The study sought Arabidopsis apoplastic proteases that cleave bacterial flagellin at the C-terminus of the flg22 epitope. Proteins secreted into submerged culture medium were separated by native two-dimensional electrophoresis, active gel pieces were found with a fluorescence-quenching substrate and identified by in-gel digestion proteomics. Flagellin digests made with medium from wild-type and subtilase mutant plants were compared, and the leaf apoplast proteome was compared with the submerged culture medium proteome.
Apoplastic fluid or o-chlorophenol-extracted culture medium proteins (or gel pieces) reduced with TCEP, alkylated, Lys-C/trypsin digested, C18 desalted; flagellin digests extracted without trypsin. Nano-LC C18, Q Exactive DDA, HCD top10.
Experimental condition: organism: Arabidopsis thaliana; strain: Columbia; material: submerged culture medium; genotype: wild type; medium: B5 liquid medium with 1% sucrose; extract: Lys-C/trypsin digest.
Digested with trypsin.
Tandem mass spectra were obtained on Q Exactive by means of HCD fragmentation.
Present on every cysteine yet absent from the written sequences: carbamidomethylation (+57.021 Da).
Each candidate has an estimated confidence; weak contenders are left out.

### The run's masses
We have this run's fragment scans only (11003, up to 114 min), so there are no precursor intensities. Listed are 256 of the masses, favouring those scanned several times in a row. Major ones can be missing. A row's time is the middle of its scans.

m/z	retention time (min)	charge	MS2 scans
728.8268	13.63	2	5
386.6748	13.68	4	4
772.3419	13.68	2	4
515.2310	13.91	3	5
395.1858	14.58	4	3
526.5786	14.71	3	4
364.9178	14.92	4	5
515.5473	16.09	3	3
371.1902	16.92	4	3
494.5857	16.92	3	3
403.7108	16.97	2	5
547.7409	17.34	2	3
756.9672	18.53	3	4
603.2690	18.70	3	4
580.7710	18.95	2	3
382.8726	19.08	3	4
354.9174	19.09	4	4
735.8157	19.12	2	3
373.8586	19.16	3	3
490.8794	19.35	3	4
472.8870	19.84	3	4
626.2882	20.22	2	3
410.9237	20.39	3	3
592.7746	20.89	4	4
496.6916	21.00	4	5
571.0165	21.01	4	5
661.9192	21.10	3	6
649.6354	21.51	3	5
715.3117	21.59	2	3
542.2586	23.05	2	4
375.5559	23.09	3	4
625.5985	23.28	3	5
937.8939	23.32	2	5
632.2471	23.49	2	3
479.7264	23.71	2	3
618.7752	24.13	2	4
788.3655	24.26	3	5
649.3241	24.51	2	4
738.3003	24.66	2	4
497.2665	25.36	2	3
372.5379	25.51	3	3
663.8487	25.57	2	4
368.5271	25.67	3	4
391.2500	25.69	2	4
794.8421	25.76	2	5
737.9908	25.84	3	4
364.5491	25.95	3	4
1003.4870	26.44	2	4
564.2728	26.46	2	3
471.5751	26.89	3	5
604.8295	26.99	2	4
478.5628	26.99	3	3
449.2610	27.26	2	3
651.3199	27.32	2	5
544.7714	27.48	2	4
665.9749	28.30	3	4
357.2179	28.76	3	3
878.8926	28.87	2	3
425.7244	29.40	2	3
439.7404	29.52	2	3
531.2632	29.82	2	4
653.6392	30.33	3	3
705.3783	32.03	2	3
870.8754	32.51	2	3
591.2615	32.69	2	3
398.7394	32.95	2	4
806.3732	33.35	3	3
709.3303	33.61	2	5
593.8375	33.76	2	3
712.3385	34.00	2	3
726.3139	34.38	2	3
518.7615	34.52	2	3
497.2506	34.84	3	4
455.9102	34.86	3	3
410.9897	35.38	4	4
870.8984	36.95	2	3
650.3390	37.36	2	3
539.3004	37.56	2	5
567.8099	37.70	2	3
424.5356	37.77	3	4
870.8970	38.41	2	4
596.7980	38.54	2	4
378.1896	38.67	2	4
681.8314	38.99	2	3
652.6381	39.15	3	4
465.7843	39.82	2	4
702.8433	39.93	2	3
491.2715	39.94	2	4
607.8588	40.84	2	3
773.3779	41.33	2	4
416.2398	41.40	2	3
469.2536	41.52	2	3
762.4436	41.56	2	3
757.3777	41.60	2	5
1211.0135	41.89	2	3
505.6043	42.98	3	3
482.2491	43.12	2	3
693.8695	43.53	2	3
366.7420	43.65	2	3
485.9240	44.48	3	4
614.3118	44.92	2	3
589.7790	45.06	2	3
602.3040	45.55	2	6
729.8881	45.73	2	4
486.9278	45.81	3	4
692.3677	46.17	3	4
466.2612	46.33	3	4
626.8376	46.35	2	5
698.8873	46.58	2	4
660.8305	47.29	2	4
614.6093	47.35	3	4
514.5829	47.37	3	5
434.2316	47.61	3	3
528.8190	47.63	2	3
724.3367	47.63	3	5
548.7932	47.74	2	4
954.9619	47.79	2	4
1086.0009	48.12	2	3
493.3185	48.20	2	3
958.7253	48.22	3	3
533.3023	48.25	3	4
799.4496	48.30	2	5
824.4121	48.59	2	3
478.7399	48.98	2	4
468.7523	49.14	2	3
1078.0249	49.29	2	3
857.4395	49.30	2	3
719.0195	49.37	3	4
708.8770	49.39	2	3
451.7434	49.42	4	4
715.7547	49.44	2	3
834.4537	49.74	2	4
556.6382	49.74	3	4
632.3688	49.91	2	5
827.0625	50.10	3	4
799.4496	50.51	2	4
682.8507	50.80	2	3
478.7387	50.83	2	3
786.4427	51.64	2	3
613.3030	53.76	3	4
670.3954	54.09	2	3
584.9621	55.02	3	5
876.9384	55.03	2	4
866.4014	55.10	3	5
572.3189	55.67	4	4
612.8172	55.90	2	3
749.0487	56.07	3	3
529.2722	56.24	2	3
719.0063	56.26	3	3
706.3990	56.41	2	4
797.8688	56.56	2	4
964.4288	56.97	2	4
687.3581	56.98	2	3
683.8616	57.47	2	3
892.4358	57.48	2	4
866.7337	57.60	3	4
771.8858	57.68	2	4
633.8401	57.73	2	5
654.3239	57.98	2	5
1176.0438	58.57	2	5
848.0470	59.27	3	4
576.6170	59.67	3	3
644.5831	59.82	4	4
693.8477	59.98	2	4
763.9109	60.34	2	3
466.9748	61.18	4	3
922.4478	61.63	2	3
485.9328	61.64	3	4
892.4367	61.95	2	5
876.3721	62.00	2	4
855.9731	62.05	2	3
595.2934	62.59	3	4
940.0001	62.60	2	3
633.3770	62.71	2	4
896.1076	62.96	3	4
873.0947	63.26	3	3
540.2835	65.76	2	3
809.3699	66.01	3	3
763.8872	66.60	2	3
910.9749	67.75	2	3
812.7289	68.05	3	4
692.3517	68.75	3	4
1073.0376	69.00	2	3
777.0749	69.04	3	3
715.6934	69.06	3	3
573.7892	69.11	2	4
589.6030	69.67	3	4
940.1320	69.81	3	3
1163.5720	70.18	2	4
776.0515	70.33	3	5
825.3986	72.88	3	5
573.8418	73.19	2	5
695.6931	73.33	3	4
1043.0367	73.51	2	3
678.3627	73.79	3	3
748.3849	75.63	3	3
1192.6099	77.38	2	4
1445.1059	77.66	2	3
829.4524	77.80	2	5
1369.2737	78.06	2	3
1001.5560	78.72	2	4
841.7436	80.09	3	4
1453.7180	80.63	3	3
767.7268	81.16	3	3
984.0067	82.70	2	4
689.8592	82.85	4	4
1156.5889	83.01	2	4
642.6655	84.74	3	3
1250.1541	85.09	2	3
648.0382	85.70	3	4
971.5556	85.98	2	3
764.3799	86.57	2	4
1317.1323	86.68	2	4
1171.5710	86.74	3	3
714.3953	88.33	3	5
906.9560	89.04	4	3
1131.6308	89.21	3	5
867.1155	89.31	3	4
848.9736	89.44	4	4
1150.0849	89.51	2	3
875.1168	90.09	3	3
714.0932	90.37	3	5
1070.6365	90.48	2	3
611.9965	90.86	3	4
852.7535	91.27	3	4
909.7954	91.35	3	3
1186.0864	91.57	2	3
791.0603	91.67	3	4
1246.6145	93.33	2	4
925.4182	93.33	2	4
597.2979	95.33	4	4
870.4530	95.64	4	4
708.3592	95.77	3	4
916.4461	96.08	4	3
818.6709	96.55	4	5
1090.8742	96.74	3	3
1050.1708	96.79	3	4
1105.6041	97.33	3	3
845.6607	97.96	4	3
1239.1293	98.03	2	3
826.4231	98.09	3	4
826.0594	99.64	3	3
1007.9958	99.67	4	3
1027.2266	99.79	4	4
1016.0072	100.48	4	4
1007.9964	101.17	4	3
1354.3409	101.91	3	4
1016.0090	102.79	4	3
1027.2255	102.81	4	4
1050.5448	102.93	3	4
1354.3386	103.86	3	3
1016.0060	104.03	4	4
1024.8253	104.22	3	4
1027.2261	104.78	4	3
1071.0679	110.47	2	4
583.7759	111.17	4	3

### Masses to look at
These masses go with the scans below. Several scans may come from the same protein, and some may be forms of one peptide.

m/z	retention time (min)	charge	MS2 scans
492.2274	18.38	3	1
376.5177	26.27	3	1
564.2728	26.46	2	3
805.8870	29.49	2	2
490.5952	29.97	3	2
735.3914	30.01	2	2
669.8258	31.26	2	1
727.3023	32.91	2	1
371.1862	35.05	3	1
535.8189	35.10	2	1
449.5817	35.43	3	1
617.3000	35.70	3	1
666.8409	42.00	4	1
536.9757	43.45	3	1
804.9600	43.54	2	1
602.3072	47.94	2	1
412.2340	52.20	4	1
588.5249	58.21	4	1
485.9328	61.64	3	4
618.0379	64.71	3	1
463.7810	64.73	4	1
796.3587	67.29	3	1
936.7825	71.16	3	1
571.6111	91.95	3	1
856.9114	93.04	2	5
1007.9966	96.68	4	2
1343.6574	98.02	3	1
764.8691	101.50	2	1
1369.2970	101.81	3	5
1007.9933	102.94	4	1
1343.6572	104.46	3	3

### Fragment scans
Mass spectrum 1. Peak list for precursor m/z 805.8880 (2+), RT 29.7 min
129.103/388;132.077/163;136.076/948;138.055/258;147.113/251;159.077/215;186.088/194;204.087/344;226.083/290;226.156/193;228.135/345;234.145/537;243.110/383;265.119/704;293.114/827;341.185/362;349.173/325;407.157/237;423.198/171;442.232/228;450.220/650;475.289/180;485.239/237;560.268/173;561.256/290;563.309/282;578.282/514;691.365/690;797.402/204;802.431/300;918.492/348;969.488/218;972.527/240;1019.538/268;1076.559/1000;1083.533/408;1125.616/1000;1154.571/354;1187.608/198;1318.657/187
Identified fragments: y1 at 147.113, y2 at 234.145, y3 at 349.173, y4 at 450.220, y5 at 578.282, y6 at 691.365, y8 at 918.492, y9 at 1019.538, y10 at 1076.559, y12 at 1318.657, b2 at 293.114, b3 at 407.157, y1-H2O at 129.103, y5-H2O at 560.268, y5-NH3 at 561.256, a2 at 265.119, GT internal at 159.077, QG internal at 186.088, NL internal at 228.135, NQ internal at 243.110, imm Y at 136.076
Best match: YENQGTNLLQTDSK
P(correct): 99%
Also possible: nothing close
From: Glutathione S-transferase F2 (GSTF2, P46422, Arabidopsis thaliana)

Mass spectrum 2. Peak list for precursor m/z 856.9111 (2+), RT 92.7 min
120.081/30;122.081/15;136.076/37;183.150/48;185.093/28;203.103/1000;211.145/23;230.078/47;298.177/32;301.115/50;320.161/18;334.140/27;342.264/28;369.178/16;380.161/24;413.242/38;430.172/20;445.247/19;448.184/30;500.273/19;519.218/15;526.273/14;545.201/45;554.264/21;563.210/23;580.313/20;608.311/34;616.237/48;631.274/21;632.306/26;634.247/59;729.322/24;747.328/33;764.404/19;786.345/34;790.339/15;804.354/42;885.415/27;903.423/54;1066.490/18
Identified fragments: y2 at 203.103, y4 at 413.242, y5 at 500.273, b3 at 230.078, b4 at 301.115, b5 at 448.184, b6 at 563.210, b7 at 634.247, b8 at 747.328, b9 at 804.354, b10 at 903.423, b11 at 1066.490, y2-H2O at 185.093, y3-H2O at 298.177, b5-H2O at 430.172, b6-H2O at 545.201, b7-H2O at 616.237, b8-H2O at 729.322, b9-H2O at 786.345, b10-H2O at 885.415, PI-CO internal at 183.150, PI internal at 211.145, GVY internal at 320.161, AFD internal at 334.140, FSPI internal at 445.247, imm F at 120.081, imm Y at 136.076
Best match: DGGAFDAIGVYFSPIPS
P(correct): 99%
Also possible: nothing close
From: Jacalin-related lectin 10 (JAL10, Q8GWI7, Arabidopsis thaliana)

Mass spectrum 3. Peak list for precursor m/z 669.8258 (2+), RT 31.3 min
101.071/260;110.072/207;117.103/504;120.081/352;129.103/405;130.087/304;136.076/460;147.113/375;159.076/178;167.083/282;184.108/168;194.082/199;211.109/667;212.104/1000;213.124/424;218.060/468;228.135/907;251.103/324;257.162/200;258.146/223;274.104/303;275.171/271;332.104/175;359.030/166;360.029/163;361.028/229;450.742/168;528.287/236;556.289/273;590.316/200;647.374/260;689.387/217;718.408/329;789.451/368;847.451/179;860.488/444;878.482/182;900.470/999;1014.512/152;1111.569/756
Identified fragments: y1 at 147.113, y2 at 275.171, y6 at 647.374, y7 at 718.408, y8 at 789.451, y9 at 860.488, b2 at 218.060, b3 at 332.104, y1-H2O at 129.103, y1-NH3 at 130.087, y2-H2O at 257.162, y2-NH3 at 258.146, imm Q at 101.071, imm F at 120.081
Best match: GCNFAAAASTIQK
P(correct): 99%
Also possible: nothing close
From: GDSL esterase/lipase At3g05180 (At3g05180, Q9MAA1, Arabidopsis thaliana)

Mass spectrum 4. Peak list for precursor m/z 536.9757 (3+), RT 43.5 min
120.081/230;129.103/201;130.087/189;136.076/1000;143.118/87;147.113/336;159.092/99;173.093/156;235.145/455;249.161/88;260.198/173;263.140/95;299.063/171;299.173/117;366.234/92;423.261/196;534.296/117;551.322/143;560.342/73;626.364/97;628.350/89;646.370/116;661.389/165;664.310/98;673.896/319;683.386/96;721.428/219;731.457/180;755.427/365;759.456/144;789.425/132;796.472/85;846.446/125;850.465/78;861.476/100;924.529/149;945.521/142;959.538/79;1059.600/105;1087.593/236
Identified fragments: y1 at 147.113, y2 at 260.198, y3 at 423.261, y4 at 551.322, y6 at 721.428, y7 at 850.465, y12 2+ at 673.896, y13 2+ at 755.427, b2 at 263.140, b6 at 646.370, b7 at 759.456, b9 at 945.521, y1-H2O at 129.103, y1-NH3 at 130.087, y4-NH3 at 534.296, a2 at 235.145, a7 at 731.457, GIQ internal at 299.173, imm Y at 136.076
Best match: VYIRGGLEGIQYIK
P(correct): 99%
Also possible: nothing close
From: Jacalin-related lectin 10 (JAL10, Q8GWI7, Arabidopsis thaliana) (or a close relative)

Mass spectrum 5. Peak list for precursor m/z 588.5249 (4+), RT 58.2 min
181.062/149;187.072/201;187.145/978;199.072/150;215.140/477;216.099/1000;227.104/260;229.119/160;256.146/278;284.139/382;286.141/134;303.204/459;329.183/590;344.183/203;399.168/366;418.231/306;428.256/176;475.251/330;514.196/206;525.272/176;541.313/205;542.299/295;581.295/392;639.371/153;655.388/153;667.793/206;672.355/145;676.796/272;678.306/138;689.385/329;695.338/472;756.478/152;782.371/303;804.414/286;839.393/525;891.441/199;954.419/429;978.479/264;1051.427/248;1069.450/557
Identified fragments: y3 at 303.204, y4 at 418.231, y5 at 581.295, y6 at 695.338, y7 at 782.371, y8 at 839.393, y9 at 954.419, y10 at 1069.450, y12 2+ at 676.796, b2 at 216.099, b3 at 329.183, b4 at 428.256, b6 at 542.299, y6-NH3 at 678.306, y12-H2O 2+ at 667.793, b2-NH3 at 199.072, b6-NH3 at 525.272, GE internal at 187.072, LT-CO internal at 187.145, LT internal at 215.140, EP internal at 227.104, PW-CO internal at 256.146, PW internal at 284.139, PWD internal at 399.168, PWDD internal at 514.196
Best match: SQLVGGLTGGEPWDDGSNYDGVK
P(correct): 99%
Also possible: nothing close
From: Jacalin-related lectin 10 (JAL10, Q8GWI7, Arabidopsis thaliana)

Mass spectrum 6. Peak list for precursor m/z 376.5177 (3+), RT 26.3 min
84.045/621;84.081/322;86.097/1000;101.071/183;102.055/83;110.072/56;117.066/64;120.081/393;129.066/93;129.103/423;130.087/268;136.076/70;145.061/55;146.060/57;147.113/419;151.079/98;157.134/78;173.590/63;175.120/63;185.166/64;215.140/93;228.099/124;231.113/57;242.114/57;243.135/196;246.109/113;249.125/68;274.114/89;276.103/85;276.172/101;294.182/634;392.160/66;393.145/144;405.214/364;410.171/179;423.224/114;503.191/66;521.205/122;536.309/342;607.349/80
Identified fragments: y1 at 147.113, y2 at 294.182, y3 at 423.224, y4 at 536.309, y5 at 607.349, b2 at 145.061, b3 at 246.109, b4 at 393.145, b5 at 521.205, y1-H2O at 129.103, y1-NH3 at 130.087, y2-H2O at 276.172, y3-H2O at 405.214, b3-H2O at 228.099, b5-H2O at 503.191, a2 at 117.066, LE-CO internal at 215.140, LE internal at 243.135, M(+15.99)Q internal at 276.103, imm E-H2O at 84.045, imm K-NH3 at 84.081, imm L/I at 86.097, imm Q at 101.071, imm E at 102.055, imm F at 120.081
Best match: SGTM(+15.99)QALEFK
P(correct): 99%
Also possible: nothing close
From: Jacalin-related lectin 10 (JAL10, Q8GWI7, Arabidopsis thaliana)

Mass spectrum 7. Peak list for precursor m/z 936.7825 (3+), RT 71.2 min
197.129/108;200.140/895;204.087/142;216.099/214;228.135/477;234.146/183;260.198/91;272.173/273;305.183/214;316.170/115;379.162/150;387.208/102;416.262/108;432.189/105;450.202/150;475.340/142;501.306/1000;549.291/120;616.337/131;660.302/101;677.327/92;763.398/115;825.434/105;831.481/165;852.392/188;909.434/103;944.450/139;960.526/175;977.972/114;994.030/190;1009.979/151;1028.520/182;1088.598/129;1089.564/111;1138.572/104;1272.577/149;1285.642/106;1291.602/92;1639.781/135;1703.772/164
Identified fragments: y2 at 234.146, y3 at 305.183, y5 at 501.306, y6 at 616.337, y7 at 763.398, y9 at 1028.520, y11 at 1272.577, y15 at 1703.772, y15 2+ at 852.392, y17 2+ at 944.450, y18 2+ at 1009.979, b2 at 228.135, b6 at 677.327, y15-CH4SO at 1639.781, y18-CH4SO 2+ at 977.972, b6-NH3 at 660.302, a2 at 200.140, PV internal at 197.129, SQ internal at 216.099, AIM internal at 316.170, SQY internal at 379.162, AIMA internal at 387.208, SQYA internal at 450.202
Best match: NISQYAIMAIGM(+15.99)QVEDHQFDPVASK
P(correct): 99%
Also possible: nothing close
From: Glutathione S-transferase F2 (GSTF2, P46422, Arabidopsis thaliana)

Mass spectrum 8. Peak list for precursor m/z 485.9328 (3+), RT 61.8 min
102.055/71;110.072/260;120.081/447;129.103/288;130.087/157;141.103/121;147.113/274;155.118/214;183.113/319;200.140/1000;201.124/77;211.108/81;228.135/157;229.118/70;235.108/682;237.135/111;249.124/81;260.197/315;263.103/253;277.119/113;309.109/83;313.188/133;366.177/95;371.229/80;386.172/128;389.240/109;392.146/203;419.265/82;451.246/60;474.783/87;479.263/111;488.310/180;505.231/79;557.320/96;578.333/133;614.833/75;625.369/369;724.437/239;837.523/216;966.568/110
Identified fragments: y1 at 147.113, y2 at 260.197, y3 at 389.240, y4 at 488.310, y5 at 625.369, y5 2+ at 313.188, y6 at 724.437, y7 at 837.523, y7 2+ at 419.265, y8 at 966.568, y9 2+ at 557.320, y10 2+ at 614.833, b2 at 228.135, y1-H2O at 129.103, y1-NH3 at 130.087, y3-H2O at 371.229, y8-H2O 2+ at 474.783, b2-NH3 at 211.108, a2 at 200.140, LD-CO internal at 201.124, LD internal at 229.118, DF-CO internal at 235.108, VH internal at 237.135, FE-CO internal at 249.124, DF internal at 263.103, FE internal at 277.119, HVE internal at 366.177, DFE internal at 392.146, ELVH internal at 479.263, LDFE internal at 505.231, imm E at 102.055, imm H at 110.072, imm F at 120.081
Best match: NLDFELVHVELK
P(correct): 99%
Also possible: nothing close
From: Glutathione S-transferase F2 (GSTF2, P46422, Arabidopsis thaliana) (or a close relative)

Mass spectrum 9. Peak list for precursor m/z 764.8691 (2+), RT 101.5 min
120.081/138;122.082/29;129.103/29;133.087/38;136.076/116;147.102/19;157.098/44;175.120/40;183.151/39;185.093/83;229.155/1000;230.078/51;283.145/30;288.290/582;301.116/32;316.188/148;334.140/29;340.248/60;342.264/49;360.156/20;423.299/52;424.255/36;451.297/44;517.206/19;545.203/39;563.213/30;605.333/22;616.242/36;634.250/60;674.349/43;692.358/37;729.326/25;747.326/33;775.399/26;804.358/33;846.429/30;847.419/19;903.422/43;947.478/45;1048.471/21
Against scan 2, the neutral mass is about 184.08 Da lighter. Shared peaks include that scan's b3, b4, b6, b7, b8, b9 and b10. Shifted by that mass: that scan's y4 to 229.155 (y2 here), y5 to 316.188 (y3 here).
Identified fragments: y2 at 229.155, y3 at 316.188, b3 at 230.078, b4 at 301.116, b6 at 563.213, b7 at 634.250, b8 at 747.326, b9 at 804.358, b10 at 903.422, b6-H2O at 545.203, b7-H2O at 616.242, b8-H2O at 729.326, b11-H2O at 1048.471, GV-CO internal at 129.103, GV internal at 157.098, SP internal at 185.093, AFD internal at 334.140, imm F at 120.081, imm Y at 136.076
Best match: DGGAFDAIGVYFSPI
P(correct): 99%
Also possible: nothing close
From: Jacalin-related lectin 10 (JAL10, Q8GWI7, Arabidopsis thaliana)

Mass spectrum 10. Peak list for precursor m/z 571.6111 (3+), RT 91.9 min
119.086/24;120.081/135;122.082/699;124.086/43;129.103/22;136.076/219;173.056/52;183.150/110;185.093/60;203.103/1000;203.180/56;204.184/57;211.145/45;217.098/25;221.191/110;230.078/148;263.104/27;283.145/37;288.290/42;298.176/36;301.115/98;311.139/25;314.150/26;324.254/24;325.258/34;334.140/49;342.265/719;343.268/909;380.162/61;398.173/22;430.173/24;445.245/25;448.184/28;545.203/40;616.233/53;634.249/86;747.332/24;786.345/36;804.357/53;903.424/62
Same neutral mass as scan 2, in a different charge state. Shared peaks include scan 2's b3, b4, b5, b7, b8, b9, b10 and y2.
Identified fragments: y2 at 203.103, b2 at 173.056, b3 at 230.078, b4 at 301.115, b5 at 448.184, b7 at 634.249, b8 at 747.332, b9 at 804.357, b10 at 903.424, y2-H2O at 185.093, y3-H2O at 298.176, b5-H2O at 430.173, b6-H2O at 545.203, b7-H2O at 616.233, b9-H2O at 786.345, PI-CO internal at 183.150, PI internal at 211.145, FD internal at 263.104, YF-CO internal at 283.145, YF internal at 311.139, AFD internal at 334.140, YFS-H2O internal at 380.162, YFS internal at 398.173, FSPI internal at 445.245, imm F at 120.081, imm Y at 136.076
Best match: DGGAFDAIGVYFSPIPS
P(correct): 99%
Also possible: nothing close
From: Jacalin-related lectin 10 (JAL10, Q8GWI7, Arabidopsis thaliana)

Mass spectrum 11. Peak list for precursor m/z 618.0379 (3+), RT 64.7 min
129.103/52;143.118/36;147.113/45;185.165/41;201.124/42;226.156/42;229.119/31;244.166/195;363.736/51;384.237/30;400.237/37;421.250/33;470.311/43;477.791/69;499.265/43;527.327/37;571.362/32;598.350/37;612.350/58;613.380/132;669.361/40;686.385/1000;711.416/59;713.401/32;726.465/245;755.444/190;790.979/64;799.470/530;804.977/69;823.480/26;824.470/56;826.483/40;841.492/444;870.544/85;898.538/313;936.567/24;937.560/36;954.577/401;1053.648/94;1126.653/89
Identified fragments: y1 at 147.113, y2 at 244.166, y5 at 613.380, y6 at 726.465, y6 2+ at 363.736, y7 at 841.492, y7 2+ at 421.250, y8 at 954.577, y8 2+ at 477.791, y9 at 1053.648, y9 2+ at 527.327, b4 at 470.311, b5 at 571.362, b6 at 686.385, b7 at 799.470, b7 2+ at 400.237, b8 at 898.538, b10 at 1126.653, b13 2+ at 755.444, b14 2+ at 804.977, y1-H2O at 129.103, y2-H2O at 226.156, y7-H2O at 823.480, y7-NH3 at 824.470, y8-H2O at 936.567, b6-NH3 at 669.361, a8 at 870.544, LS internal at 201.124, DI internal at 229.119, INR internal at 384.237, DINR internal at 499.265
Best match: RLSLTDIVIDINRVPK
P(correct): 99%
Also possible: nothing close
From: Large ribosomal subunit protein eL14y (RPL14B, Q9T043, Arabidopsis thaliana) (or a close relative)

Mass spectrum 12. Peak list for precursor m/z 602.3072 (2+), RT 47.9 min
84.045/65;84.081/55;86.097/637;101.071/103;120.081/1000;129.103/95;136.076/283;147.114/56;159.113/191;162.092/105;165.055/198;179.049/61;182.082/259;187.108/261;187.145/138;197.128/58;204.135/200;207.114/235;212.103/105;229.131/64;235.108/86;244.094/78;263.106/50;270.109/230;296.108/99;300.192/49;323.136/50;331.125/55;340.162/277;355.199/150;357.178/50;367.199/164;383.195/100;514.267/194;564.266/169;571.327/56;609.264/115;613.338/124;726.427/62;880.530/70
Identified fragments: y1 at 147.114, y2 at 204.135, y3 at 367.199, y4 at 514.267, y5 at 613.338, y6 at 726.427, b2 at 235.108, y1-H2O at 129.103, y2-NH3 at 187.108, y6-NH3 2+ at 355.199, a2 at 207.114, DQ internal at 244.094, SDQ internal at 331.125, DQL internal at 357.178, imm Q-NH3 at 84.045, imm K-NH3 at 84.081, imm L/I at 86.097, imm Q at 101.071, imm F at 120.081, imm Y at 136.076
Best match: FSDQLVFYGK
P(correct): 99%
Also possible: nothing close
From: hypothetical protein (AT9943_LOCUS3974, A0A7G2E445, Arabidopsis thaliana)

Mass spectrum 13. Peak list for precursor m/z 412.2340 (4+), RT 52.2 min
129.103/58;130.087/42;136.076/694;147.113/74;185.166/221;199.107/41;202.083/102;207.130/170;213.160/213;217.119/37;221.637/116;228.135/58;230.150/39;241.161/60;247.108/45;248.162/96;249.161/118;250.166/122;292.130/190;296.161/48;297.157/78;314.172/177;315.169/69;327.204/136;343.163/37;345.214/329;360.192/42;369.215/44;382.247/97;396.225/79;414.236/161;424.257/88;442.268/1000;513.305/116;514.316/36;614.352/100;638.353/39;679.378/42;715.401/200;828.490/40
Identified fragments: y1 at 147.113, y2 at 248.162, y3 at 345.214, y4 at 442.268, y4 2+ at 221.637, y5 at 513.305, y6 at 614.352, y7 at 715.401, y8 at 828.490, b2 at 213.160, b3 at 327.204, b4 at 414.236, y1-H2O at 129.103, y1-NH3 at 130.087, y2-H2O at 230.150, y4-H2O at 424.257, b4-H2O at 396.225, b7-NH3 at 638.353, a2 at 185.166, PT internal at 199.107, NS internal at 202.083, LN internal at 228.135, GAY internal at 292.130, PPT internal at 296.161, LNS-H2O internal at 297.157, LNS internal at 315.169, imm Y at 136.076
Best match: VLNSIGAYLTTAPPTK
P(correct): 99%
Also possible: nothing close
From: Jacalin-related lectin 10 (JAL10, Q8GWI7, Arabidopsis thaliana)

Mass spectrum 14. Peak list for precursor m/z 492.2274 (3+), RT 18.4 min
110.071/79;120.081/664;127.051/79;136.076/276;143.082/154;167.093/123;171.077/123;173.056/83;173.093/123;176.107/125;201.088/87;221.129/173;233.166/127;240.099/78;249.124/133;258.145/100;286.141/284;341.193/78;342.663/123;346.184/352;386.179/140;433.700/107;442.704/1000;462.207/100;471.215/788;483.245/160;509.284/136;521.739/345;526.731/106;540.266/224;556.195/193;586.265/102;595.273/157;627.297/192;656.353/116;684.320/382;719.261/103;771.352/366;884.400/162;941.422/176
Identified fragments: none made
Best match: not identified

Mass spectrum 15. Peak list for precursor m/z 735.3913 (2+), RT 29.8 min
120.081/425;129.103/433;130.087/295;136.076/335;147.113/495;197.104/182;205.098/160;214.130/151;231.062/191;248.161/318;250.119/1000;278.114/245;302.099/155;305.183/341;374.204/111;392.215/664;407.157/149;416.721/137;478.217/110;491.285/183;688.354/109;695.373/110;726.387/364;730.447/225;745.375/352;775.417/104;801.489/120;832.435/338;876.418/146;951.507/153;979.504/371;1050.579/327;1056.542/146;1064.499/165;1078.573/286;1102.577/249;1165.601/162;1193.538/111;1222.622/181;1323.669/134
Identified fragments: y1 at 147.113, y2 at 248.161, y3 at 305.183, y4 at 392.215, y5 at 491.285, y7 at 695.373, y10 at 1056.542, b2 at 214.130, b7 at 775.417, b8 at 832.435, b8 2+ at 416.721, b9 at 979.504, b10 at 1078.573, b11 at 1165.601, b12 at 1222.622, b13 at 1323.669, y1-H2O at 129.103, y1-NH3 at 130.087, y4-H2O at 374.204, b2-NH3 at 197.104, a9 at 951.507, a10 at 1050.579, precursor-H2O 2+ at 726.387, GF internal at 205.098, imm F at 120.081, imm Y at 136.076
Best match: GRISPTYGFVSGTK
P(correct): 99%
Also possible: nothing close
From: Jacalin-related lectin 10 (JAL10, Q8GWI7, Arabidopsis thaliana)

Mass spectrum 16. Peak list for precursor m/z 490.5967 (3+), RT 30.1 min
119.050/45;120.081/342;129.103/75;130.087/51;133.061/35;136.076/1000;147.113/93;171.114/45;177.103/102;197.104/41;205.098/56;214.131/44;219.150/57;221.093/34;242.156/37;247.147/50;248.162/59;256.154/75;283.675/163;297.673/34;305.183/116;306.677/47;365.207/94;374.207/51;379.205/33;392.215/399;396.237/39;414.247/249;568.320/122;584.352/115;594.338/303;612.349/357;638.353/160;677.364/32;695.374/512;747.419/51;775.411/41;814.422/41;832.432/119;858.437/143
The same neutral mass as scan 15, in a different charge state and at about the same time. Recurring here: scan 15's b2, b7, b8, y1, y2, y3, y4 and y7.
Identified fragments: y1 at 147.113, y2 at 248.162, y3 at 305.183, y4 at 392.215, y6 at 638.353, y7 at 695.374, y8 at 858.437, b2 at 214.131, b4 at 414.247, b5 2+ at 256.154, b6 at 612.349, b6 2+ at 306.677, b7 at 775.411, b8 at 832.432, y1-H2O at 129.103, y1-NH3 at 130.087, y4-H2O at 374.207, y7-H2O at 677.364, b2-NH3 at 197.104, b4-H2O at 396.237, b5-H2O 2+ at 247.147, b6-H2O at 594.338, b6-H2O 2+ at 297.673, b7-H2O 2+ at 379.205, b8-H2O at 814.422, a6 at 584.352, a7 at 747.419, GF-CO internal at 177.103, GF internal at 205.098, YG internal at 221.093, imm F at 120.081, imm Y at 136.076
Best match: GRISPTYGFVSGTK
P(correct): 99%
Also possible: nothing close
From: Jacalin-related lectin 10 (JAL10, Q8GWI7, Arabidopsis thaliana)

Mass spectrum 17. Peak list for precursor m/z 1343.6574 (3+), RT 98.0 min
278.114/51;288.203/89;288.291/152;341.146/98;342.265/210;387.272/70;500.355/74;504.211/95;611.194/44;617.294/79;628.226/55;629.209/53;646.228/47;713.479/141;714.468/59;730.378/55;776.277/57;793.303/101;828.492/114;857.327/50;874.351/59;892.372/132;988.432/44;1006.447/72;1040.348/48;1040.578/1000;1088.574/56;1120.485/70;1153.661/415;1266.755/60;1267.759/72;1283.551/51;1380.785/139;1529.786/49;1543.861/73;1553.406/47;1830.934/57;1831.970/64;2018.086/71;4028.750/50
Identified fragments: y2 at 288.203, y3 at 387.272, y4 at 500.355, y6 at 713.479, y7 at 828.492, y9 at 1040.578, y10 at 1153.661, y11 at 1266.755, y12 at 1380.785, y13 at 1543.861, y16 at 1830.934, b6 at 646.228, b7 at 793.303, b8 at 892.372, b10 at 1120.485, b11 at 1283.551, b6-H2O at 628.226, b6-NH3 at 629.209, b7-NH3 at 776.277, b8-H2O at 874.351, b9-NH3 at 988.432, YN internal at 278.114, PNE internal at 341.146, YPNE internal at 504.211, PNEYL internal at 617.294, PNEYLI internal at 730.378, y11 isotope at 1267.759
Best match: NGDTEEFVIDYPNEYLISVEGTYNILPDDNVLVIR
P(correct): 90%
Also possible: nothing close
From: Jacalin-related lectin 10 (JAL10, Q8GWI7, Arabidopsis thaliana)

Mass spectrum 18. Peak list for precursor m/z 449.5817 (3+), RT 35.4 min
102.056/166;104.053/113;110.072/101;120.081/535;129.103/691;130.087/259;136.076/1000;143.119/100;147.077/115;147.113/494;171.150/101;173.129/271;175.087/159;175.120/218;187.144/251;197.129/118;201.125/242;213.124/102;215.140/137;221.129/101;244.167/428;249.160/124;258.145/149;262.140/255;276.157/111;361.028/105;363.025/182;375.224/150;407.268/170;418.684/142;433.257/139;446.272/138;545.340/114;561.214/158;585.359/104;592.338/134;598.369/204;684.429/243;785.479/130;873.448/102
Identified fragments: y1 at 147.113, y2 at 262.140, y3 at 375.224, y10 2+ at 592.338, b3 at 433.257, b7 at 873.448, y1-H2O at 129.103, y1-NH3 at 130.087, a2 at 249.160, imm E at 102.056, imm Y at 136.076
Best match: YLRVPDEVIDK
P(correct): 99%
Also possible: nothing close
From: Sm-like protein LSM4 (LSM4, F4K4E3, Arabidopsis thaliana) (or a close relative)

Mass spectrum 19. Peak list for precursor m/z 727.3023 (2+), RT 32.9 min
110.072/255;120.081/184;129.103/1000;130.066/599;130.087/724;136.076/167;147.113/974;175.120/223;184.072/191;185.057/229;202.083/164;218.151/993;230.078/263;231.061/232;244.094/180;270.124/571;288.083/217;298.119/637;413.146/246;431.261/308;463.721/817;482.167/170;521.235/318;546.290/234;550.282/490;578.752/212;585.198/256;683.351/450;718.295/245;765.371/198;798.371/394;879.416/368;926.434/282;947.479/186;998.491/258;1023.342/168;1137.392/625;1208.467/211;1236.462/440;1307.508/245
Identified fragments: y1 at 147.113, y2 at 218.151, y4 at 431.261, y5 at 546.290, y6 at 683.351, y7 at 798.371, y9 at 926.434, y9 2+ at 463.721, y10 2+ at 521.235, y11 2+ at 578.752, b2 at 298.119, b3 at 413.146, b5 at 585.198, b9 at 1023.342, b10 at 1137.392, b11 at 1236.462, b12 at 1307.508, y1-H2O at 129.103, y1-NH3 at 130.087, a2 at 270.124, a11 at 1208.467, precursor-H2O 2+ at 718.295, DN-CO internal at 202.083, DN internal at 230.078, DD internal at 231.061, DGA internal at 244.094, DDG internal at 288.083, DHDN internal at 482.167, imm H at 110.072
Best match: (-17.03)-QWDDGADHDNVAK
P(correct): 99%
Also possible: nothing close
From: Jacalin-related lectin 10 (JAL10, Q8GWI7, Arabidopsis thaliana)

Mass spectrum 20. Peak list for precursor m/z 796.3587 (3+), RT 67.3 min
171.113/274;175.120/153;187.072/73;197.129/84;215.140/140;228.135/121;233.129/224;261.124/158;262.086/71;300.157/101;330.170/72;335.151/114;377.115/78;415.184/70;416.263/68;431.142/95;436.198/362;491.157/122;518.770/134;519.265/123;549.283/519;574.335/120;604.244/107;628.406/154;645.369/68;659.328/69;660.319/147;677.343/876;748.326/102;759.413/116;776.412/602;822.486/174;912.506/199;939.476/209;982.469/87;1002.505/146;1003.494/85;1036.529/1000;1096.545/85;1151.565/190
Identified fragments: y1 at 175.120, y2 at 335.151, y3 at 436.198, y4 at 549.283, y5 at 677.343, y6 at 776.412, y7 at 939.476, y8 at 1036.529, y8 2+ at 518.770, y9 at 1151.565, b2 at 171.113, b3 at 300.157, b4 at 415.184, y5-H2O at 659.328, y5-NH3 at 660.319, y5-H2O 2+ at 330.170, DA internal at 187.072, LT-H2O internal at 197.129, LT internal at 215.140, LN internal at 228.135, PY-CO internal at 233.129, PY internal at 261.124, NM(+15.99) internal at 262.086, NM(+15.99)D internal at 377.115, EDAD internal at 431.142, NNM(+15.99)D internal at 491.157
Best match: GLEDADFLNNM(+15.99)DPYVQLTCR
P(correct): 99%
Also possible: nothing close
From: 16 kDa phloem protein 2 (PP16-2, Q9C8S6, Arabidopsis thaliana)

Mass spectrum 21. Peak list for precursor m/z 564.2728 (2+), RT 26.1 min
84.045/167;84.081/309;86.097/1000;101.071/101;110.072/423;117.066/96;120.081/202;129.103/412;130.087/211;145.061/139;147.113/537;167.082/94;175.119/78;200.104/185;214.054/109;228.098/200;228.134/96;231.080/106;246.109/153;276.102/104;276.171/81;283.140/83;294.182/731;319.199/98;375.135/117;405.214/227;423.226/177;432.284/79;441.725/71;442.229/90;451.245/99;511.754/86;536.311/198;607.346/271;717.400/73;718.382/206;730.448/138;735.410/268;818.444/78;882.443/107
Same neutral mass as scan 6, in a different charge state and at about the same time. The peaks in common include that scan's b2, b3, y1, y2, y3, y4 and y5.
Identified fragments: y1 at 147.113, y2 at 294.182, y3 at 423.226, y4 at 536.311, y5 at 607.346, y6 at 735.410, y7 at 882.443, y7 2+ at 441.725, b2 at 145.061, b3 at 246.109, y1-H2O at 129.103, y1-NH3 at 130.087, y2-H2O at 276.171, y3-H2O at 405.214, y6-H2O at 717.400, y6-NH3 at 718.382, y7-CH4SO at 818.444, y9-H2O 2+ at 511.754, b3-H2O at 228.098, b4-H2O at 375.135, a2 at 117.066, QA internal at 200.104, M(+15.99)Q internal at 276.102, QALE internal at 442.229, imm E-H2O at 84.045, imm K-NH3 at 84.081, imm L/I at 86.097, imm Q at 101.071, imm F at 120.081
Best match: SGTM(+15.99)QALEFK
P(correct): 99%
Also possible: nothing close
From: Jacalin-related lectin 10 (JAL10, Q8GWI7, Arabidopsis thaliana)

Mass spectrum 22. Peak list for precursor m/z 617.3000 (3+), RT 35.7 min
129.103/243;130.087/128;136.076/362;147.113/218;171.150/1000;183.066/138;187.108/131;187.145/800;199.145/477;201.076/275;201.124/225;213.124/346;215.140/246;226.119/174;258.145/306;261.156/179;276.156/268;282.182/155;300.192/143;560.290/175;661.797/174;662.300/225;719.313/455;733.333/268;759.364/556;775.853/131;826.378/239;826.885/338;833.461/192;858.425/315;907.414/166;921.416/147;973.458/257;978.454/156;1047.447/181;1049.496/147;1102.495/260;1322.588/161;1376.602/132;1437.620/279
Identified fragments: y1 at 147.113, y2 at 276.156, y6 at 759.364, y7 at 858.425, y8 at 973.458, y9 at 1102.495, y11 at 1322.588, y11 2+ at 661.797, y12 at 1437.620, y12 2+ at 719.313, y13 2+ at 775.853, y14 2+ at 826.378, b2 at 199.145, b3 at 300.192, y1-H2O at 129.103, y1-NH3 at 130.087, y2-H2O at 258.145, b3-H2O at 282.182, a2 at 171.150, TI-CO internal at 187.145, VT internal at 201.124, TI internal at 215.140, imm Y at 136.076, y11 2+ isotope at 662.300, y14 2+ isotope at 826.885
Best match: VVTIDGYEDVPRDDEK
P(correct): 99%
Also possible: nothing close
From: Probable cysteine protease RDL2 (RDL2, Q9LT77, Arabidopsis thaliana)

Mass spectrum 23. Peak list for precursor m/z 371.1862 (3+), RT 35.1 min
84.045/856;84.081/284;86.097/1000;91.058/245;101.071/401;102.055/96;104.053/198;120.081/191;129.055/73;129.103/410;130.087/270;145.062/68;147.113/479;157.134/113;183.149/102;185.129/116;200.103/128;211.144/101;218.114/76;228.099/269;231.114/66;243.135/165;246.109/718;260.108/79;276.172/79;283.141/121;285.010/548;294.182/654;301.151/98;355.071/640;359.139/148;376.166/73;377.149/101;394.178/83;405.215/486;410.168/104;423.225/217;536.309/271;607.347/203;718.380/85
Relative to scan 21, this peptide measures about 15.99 Da lighter. Recurring here: that scan's b2, b3, y1, y2, y3, y4 and y5.
Identified fragments: y1 at 147.113, y2 at 294.182, y3 at 423.225, y4 at 536.309, y5 at 607.347, b2 at 145.062, b3 at 246.109, b4 at 377.149, y1-H2O at 129.103, y1-NH3 at 130.087, y2-H2O at 276.172, y3-H2O at 405.215, y6-NH3 at 718.380, b3-H2O at 228.099, b4-H2O at 359.139, a3 at 218.114, AL-CO internal at 157.134, AL internal at 185.129, QA internal at 200.103, LE internal at 243.135, MQ internal at 260.108, imm E-H2O at 84.045, imm K-NH3 at 84.081, imm L/I at 86.097, imm Q at 101.071, imm E at 102.055, imm M at 104.053, imm F at 120.081
Best match: SGTMQALEFK
P(correct): 99%
Also possible: nothing close
From: Jacalin-related lectin 10 (JAL10, Q8GWI7, Arabidopsis thaliana)

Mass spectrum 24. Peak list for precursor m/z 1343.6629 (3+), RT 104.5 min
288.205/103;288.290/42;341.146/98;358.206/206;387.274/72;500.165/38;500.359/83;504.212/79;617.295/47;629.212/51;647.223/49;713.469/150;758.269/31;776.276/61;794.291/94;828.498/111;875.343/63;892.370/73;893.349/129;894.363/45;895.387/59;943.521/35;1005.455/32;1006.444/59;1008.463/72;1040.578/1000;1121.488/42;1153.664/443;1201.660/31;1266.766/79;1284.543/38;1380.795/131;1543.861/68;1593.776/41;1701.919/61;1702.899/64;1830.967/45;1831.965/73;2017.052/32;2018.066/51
The same precursor as scan 17, but 6 min later. The peaks in common include that scan's y6, y7, y9, y10, y11, y12, y13 and y16.
Identified fragments: y2 at 288.205, y3 at 387.274, y4 at 500.359, y6 at 713.469, y7 at 828.498, y8 at 943.521, y9 at 1040.578, y10 at 1153.664, y11 at 1266.766, y12 at 1380.795, y13 at 1543.861, y15 at 1701.919, y16 at 1830.967, y18 at 2017.052, b8 at 892.370, b9 at 1005.455, b5-NH3 at 500.165, b6-NH3 at 629.212, b7-NH3 at 776.276, b8-NH3 at 875.343, PNE internal at 341.146, YPNE internal at 504.212, PNEYL internal at 617.295, y16 isotope at 1831.965, y18 isotope at 2018.066
Best match: NGDTEEFVIDYPNEYLISVEGTYNILPDDNVLVIR
P(correct): 90%
Also possible: nothing close
From: Jacalin-related lectin 10 (JAL10, Q8GWI7, Arabidopsis thaliana)

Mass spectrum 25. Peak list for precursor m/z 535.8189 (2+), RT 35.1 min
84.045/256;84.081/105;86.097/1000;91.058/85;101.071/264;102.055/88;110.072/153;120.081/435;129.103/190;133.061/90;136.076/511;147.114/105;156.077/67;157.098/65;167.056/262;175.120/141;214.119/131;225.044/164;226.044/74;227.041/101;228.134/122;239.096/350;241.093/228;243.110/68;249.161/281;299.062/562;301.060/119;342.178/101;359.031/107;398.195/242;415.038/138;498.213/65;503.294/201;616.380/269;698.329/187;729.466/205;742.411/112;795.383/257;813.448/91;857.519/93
Identified fragments: y1 at 175.120, y4 at 503.294, y5 at 616.380, y6 at 729.466, y7 at 857.519, b2 at 214.119, b3 at 342.178, imm Q-NH3 at 84.045, imm L/I at 86.097, imm Q at 101.071
Best match: VNQLLTNLR
P(correct): 99%
Also possible: nothing close
From: Filamentous hemagglutinin, intein-containing, putative (PSPTO_3229, Q880E1, Pseudomonas syringae)

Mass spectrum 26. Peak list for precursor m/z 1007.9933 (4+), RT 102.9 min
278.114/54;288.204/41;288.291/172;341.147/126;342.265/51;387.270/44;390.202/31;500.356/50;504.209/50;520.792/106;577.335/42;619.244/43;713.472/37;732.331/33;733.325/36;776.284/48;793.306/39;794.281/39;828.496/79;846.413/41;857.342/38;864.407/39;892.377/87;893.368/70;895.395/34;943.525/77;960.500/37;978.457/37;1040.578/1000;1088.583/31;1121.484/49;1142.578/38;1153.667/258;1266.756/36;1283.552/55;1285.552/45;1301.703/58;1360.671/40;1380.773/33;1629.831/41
The same neutral mass as scan 17, at another charge, but 5 min later. Recurring here: scan 17's y3, y4, y6, y7, y9, y10, y11 and y12.
Identified fragments: y2 at 288.204, y3 at 387.270, y4 at 500.356, y6 at 713.472, y7 at 828.496, y8 at 943.525, y9 at 1040.578, y9 2+ at 520.792, y10 at 1153.667, y10 2+ at 577.335, y11 at 1266.756, y12 at 1380.773, b7 at 793.306, b8 at 892.377, b11 at 1283.552, b7-NH3 at 776.284, YN internal at 278.114, PNE internal at 341.147, YPNE internal at 504.209
Best match: NGDTEEFVIDYPNEYLISVEGTYNILPDDNVLVIR
P(correct): 90%
Also possible: nothing close
From: Jacalin-related lectin 10 (JAL10, Q8GWI7, Arabidopsis thaliana)

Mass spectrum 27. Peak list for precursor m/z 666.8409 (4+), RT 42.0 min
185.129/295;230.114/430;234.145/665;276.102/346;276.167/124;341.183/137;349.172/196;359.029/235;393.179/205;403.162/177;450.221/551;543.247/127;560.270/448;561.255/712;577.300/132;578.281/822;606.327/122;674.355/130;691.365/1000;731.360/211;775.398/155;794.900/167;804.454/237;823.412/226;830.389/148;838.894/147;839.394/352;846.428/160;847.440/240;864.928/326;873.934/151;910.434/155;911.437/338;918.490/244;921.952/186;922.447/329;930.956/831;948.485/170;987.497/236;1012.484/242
Compared with scan 1, the neutral mass is about 1053.57 Da heavier. Shared peaks include that scan's y2, y3, y4, y5, y6 and y8.
Identified fragments: y2 at 234.145, y3 at 349.172, y4 at 450.221, y5 at 578.281, y6 at 691.365, y7 at 804.454, y8 at 918.490, b2 at 185.129, b5 at 577.300, b13 2+ at 794.900, b14 2+ at 823.412, b15 2+ at 873.934, b16 2+ at 930.956, b17 2+ at 987.497, y5-NH3 at 561.255, b5-NH3 at 560.270, b15-H2O 2+ at 864.928, b16-H2O 2+ at 921.952, b16-NH3 2+ at 922.447, TQ internal at 230.114, TQY internal at 393.179
Best match: AITQYIAHRYENQGTNLLQTDSK
P(correct): 99%
Also possible: nothing close
From: Glutathione S-transferase F2 (GSTF2, P46422, Arabidopsis thaliana)

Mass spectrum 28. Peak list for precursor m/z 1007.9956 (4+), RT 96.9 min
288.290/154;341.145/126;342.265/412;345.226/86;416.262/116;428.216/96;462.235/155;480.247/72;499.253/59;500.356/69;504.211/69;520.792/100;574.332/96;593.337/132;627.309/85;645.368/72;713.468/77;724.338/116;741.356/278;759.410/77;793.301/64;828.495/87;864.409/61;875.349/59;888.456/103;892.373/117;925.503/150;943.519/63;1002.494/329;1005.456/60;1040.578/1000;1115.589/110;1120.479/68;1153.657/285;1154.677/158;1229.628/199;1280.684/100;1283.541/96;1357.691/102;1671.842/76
Same neutral mass as scan 17, at another charge. Recurring here: that scan's b8, b10, b11, y4, y6, y7, y9 and y10.
Identified fragments: y4 at 500.356, y6 at 713.468, y7 at 828.495, y8 at 943.519, y9 at 1040.578, y9 2+ at 520.792, y10 at 1153.657, b7 at 793.301, b8 at 892.373, b9 at 1005.456, b10 at 1120.479, b11 at 1283.541, y8-H2O at 925.503, b8-NH3 at 875.349, PNE internal at 341.145, YPNE internal at 504.211
Best match: NGDTEEFVIDYPNEYLISVEGTYNILPDDNVLVIR
P(correct): 90%
Also possible: nothing close
From: Jacalin-related lectin 10 (JAL10, Q8GWI7, Arabidopsis thaliana)

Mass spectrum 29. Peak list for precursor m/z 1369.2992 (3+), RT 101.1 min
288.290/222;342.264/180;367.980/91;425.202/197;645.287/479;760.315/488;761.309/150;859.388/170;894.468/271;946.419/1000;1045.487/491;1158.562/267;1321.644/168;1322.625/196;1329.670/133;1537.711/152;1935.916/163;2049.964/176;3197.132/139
Identified fragments: y3 at 425.202, y5 at 645.287, y6 at 760.315, y7 at 859.388, y8 at 946.419, y9 at 1045.487, y10 at 1158.562, y11 at 1321.644, y13 at 1537.711, b9 at 894.468, b19 at 1935.916
Best match: TIDASIHGVSGSGFTQTFEIDYQNSEYIVSVDGYYDK
P(correct): 90%
Also possible: nothing close
From: Jacalin-related lectin 10 (JAL10, Q8GWI7, Arabidopsis thaliana)

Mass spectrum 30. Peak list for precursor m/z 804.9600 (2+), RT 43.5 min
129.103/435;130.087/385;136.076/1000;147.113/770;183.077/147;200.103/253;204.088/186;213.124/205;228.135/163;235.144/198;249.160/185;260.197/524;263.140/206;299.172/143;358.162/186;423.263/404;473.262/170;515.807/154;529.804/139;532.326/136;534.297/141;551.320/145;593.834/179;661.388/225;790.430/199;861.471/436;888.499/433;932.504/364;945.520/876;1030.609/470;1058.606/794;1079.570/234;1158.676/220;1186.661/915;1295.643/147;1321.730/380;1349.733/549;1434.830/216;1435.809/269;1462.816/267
The same neutral mass as scan 4, in a different charge state and at about the same time. The peaks in common include that scan's b2, b9, y1, y2, y3 and y4.
Identified fragments: y1 at 147.113, y2 at 260.197, y3 at 423.263, y4 at 551.320, b2 at 263.140, b4 at 532.326, b8 at 888.499, b9 at 945.520, b9 2+ at 473.262, b10 at 1058.606, b10 2+ at 529.804, b11 at 1186.661, b11 2+ at 593.834, b12 at 1349.733, b13 at 1462.816, y1-H2O at 129.103, y1-NH3 at 130.087, y4-NH3 at 534.297, a2 at 235.144, a10 at 1030.609, a12 at 1321.730, GGL internal at 228.135, GIQ internal at 299.172, imm Y at 136.076
Best match: VYIRGGLEGIQYIK
P(correct): 99%
Also possible: nothing close
From: Jacalin-related lectin 10 (JAL10, Q8GWI7, Arabidopsis thaliana) (or a close relative)

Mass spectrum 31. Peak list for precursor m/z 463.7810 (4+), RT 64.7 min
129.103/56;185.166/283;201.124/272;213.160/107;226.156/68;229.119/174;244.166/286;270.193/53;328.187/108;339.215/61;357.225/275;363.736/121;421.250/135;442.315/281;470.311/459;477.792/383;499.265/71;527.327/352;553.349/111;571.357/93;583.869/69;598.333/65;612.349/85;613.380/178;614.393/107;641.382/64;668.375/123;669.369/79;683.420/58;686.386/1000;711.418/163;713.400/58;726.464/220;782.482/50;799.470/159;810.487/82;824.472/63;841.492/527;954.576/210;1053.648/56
The same neutral mass as scan 11, at another charge and at about the same time. Recurring here: that scan's y6, y6 2+, y7, y7 2+, y8, y8 2+, y9 and y9 2+.
Identified fragments: y2 at 244.166, y5 at 613.380, y6 at 726.464, y6 2+ at 363.736, y7 at 841.492, y7 2+ at 421.250, y8 at 954.576, y8 2+ at 477.792, y9 at 1053.648, y9 2+ at 527.327, y10 2+ at 583.869, y11 2+ at 641.382, b2 at 270.193, b3 at 357.225, b4 at 470.311, b5 at 571.357, b6 at 686.386, b7 at 799.470, y1-H2O at 129.103, y2-H2O at 226.156, y7-NH3 at 824.472, b3-H2O at 339.215, b5-H2O at 553.349, b6-H2O at 668.375, a4 at 442.315, IV-CO internal at 185.166, LS internal at 201.124, IV internal at 213.160, DI internal at 229.119, DIV internal at 328.187, DINR internal at 499.265
Best match: RLSLTDIVIDINRVPK
P(correct): 99%
Also possible: nothing close
From: Large ribosomal subunit protein eL14y (RPL14B, Q9T043, Arabidopsis thaliana) (or a close relative)

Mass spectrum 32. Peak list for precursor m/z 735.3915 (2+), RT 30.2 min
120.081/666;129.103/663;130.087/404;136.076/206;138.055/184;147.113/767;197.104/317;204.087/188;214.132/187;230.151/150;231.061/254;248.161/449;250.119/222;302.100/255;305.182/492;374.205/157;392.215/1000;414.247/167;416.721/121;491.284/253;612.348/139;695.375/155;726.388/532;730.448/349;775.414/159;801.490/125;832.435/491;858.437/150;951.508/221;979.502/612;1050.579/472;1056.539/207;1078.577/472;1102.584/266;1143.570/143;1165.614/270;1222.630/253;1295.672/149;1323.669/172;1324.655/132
Same neutral mass as scan 16, in a different charge state and at about the same time. Shared peaks include scan 16's b7, b8, y1, y2, y3, y4, y7 and y8.
Identified fragments: y1 at 147.113, y2 at 248.161, y3 at 305.182, y4 at 392.215, y5 at 491.284, y7 at 695.375, y8 at 858.437, y10 at 1056.539, y11 at 1143.570, b2 at 214.132, b4 at 414.247, b6 at 612.348, b7 at 775.414, b8 at 832.435, b8 2+ at 416.721, b9 at 979.502, b10 at 1078.577, b11 at 1165.614, b12 at 1222.630, b13 at 1323.669, y1-H2O at 129.103, y1-NH3 at 130.087, y2-H2O at 230.151, y4-H2O at 374.205, b2-NH3 at 197.104, a9 at 951.508, a10 at 1050.579, a13 at 1295.672, precursor-H2O 2+ at 726.388, imm F at 120.081, imm Y at 136.076
Best match: GRISPTYGFVSGTK
P(correct): 99%
Also possible: nothing close
From: Jacalin-related lectin 10 (JAL10, Q8GWI7, Arabidopsis thaliana)

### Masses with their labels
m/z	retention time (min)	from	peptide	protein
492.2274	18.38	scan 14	no label	-
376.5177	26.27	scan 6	SGTM(+15.99)QALEFK	JAL10
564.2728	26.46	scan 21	SGTM(+15.99)QALEFK	JAL10
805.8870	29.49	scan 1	YENQGTNLLQTDSK	GSTF2
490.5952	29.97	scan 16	GRISPTYGFVSGTK	JAL10
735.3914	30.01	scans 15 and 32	GRISPTYGFVSGTK	JAL10
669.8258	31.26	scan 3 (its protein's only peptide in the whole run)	GCNFAAAASTIQK	At3g05180 (rests on one peptide)
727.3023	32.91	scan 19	(-17.03)-QWDDGADHDNVAK	JAL10
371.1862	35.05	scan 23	SGTMQALEFK	JAL10
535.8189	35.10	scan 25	VNQLLTNLR	Filamentous hemagglutinin, intein-containing, putative (Q880E1)
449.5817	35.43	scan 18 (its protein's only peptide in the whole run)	YLRVPDEVIDK	LSM4 (or a close relative) (rests on one peptide)
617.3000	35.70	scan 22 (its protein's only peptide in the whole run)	VVTIDGYEDVPRDDEK	RDL2 (rests on one peptide)
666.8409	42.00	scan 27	AITQYIAHRYENQGTNLLQTDSK	GSTF2
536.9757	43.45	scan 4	VYIRGGLEGIQYIK	JAL10 (or a close relative)
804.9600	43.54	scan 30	VYIRGGLEGIQYIK	JAL10 (or a close relative)
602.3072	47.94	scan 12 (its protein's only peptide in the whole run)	FSDQLVFYGK	hypothetical protein (A0A7G2E445) (rests on one peptide)
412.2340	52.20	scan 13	VLNSIGAYLTTAPPTK	JAL10
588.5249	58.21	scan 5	SQLVGGLTGGEPWDDGSNYDGVK	JAL10
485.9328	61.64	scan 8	NLDFELVHVELK	GSTF2 (or a close relative)
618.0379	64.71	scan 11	RLSLTDIVIDINRVPK	RPL14B (or a close relative)
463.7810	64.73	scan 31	RLSLTDIVIDINRVPK	RPL14B (or a close relative)
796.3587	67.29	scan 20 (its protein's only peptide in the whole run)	GLEDADFLNNM(+15.99)DPYVQLTCR	PP16-2 (rests on one peptide)
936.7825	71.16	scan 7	NISQYAIMAIGM(+15.99)QVEDHQFDPVASK	GSTF2
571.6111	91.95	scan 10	DGGAFDAIGVYFSPIPS	JAL10
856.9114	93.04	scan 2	DGGAFDAIGVYFSPIPS	JAL10
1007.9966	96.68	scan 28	NGDTEEFVIDYPNEYLISVEGTYNILPDDNVLVIR	JAL10
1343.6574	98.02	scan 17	NGDTEEFVIDYPNEYLISVEGTYNILPDDNVLVIR	JAL10
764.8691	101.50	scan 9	DGGAFDAIGVYFSPI	JAL10
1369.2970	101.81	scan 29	TIDASIHGVSGSGFTQTFEIDYQNSEYIVSVDGYYDK	JAL10
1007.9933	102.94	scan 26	NGDTEEFVIDYPNEYLISVEGTYNILPDDNVLVIR	JAL10
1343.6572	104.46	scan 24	NGDTEEFVIDYPNEYLISVEGTYNILPDDNVLVIR	JAL10

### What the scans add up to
- Scans 1, 7, 8 and 27: 4 peptides of Glutathione S-transferase F2 (GSTF2, P46422, Arabidopsis thaliana). These scans cover residues 26-37 and 70-117 of its 212 residues. 1 of the peptides could also come from a close relative.
- Scans 2, 4, 5, 6, 9, 10, 13, 15, 16, 17, 19, 21, 23, 24, 26, 28, 29, 30 and 32: 10 peptides of Jacalin-related lectin 10 (JAL10, Q8GWI7, Arabidopsis thaliana). These scans cover residues 36-62, 71-117, 155-193, 226-260, 269-282 and 299-315 of its 315 residues. 1 of the peptides could also come from a close relative.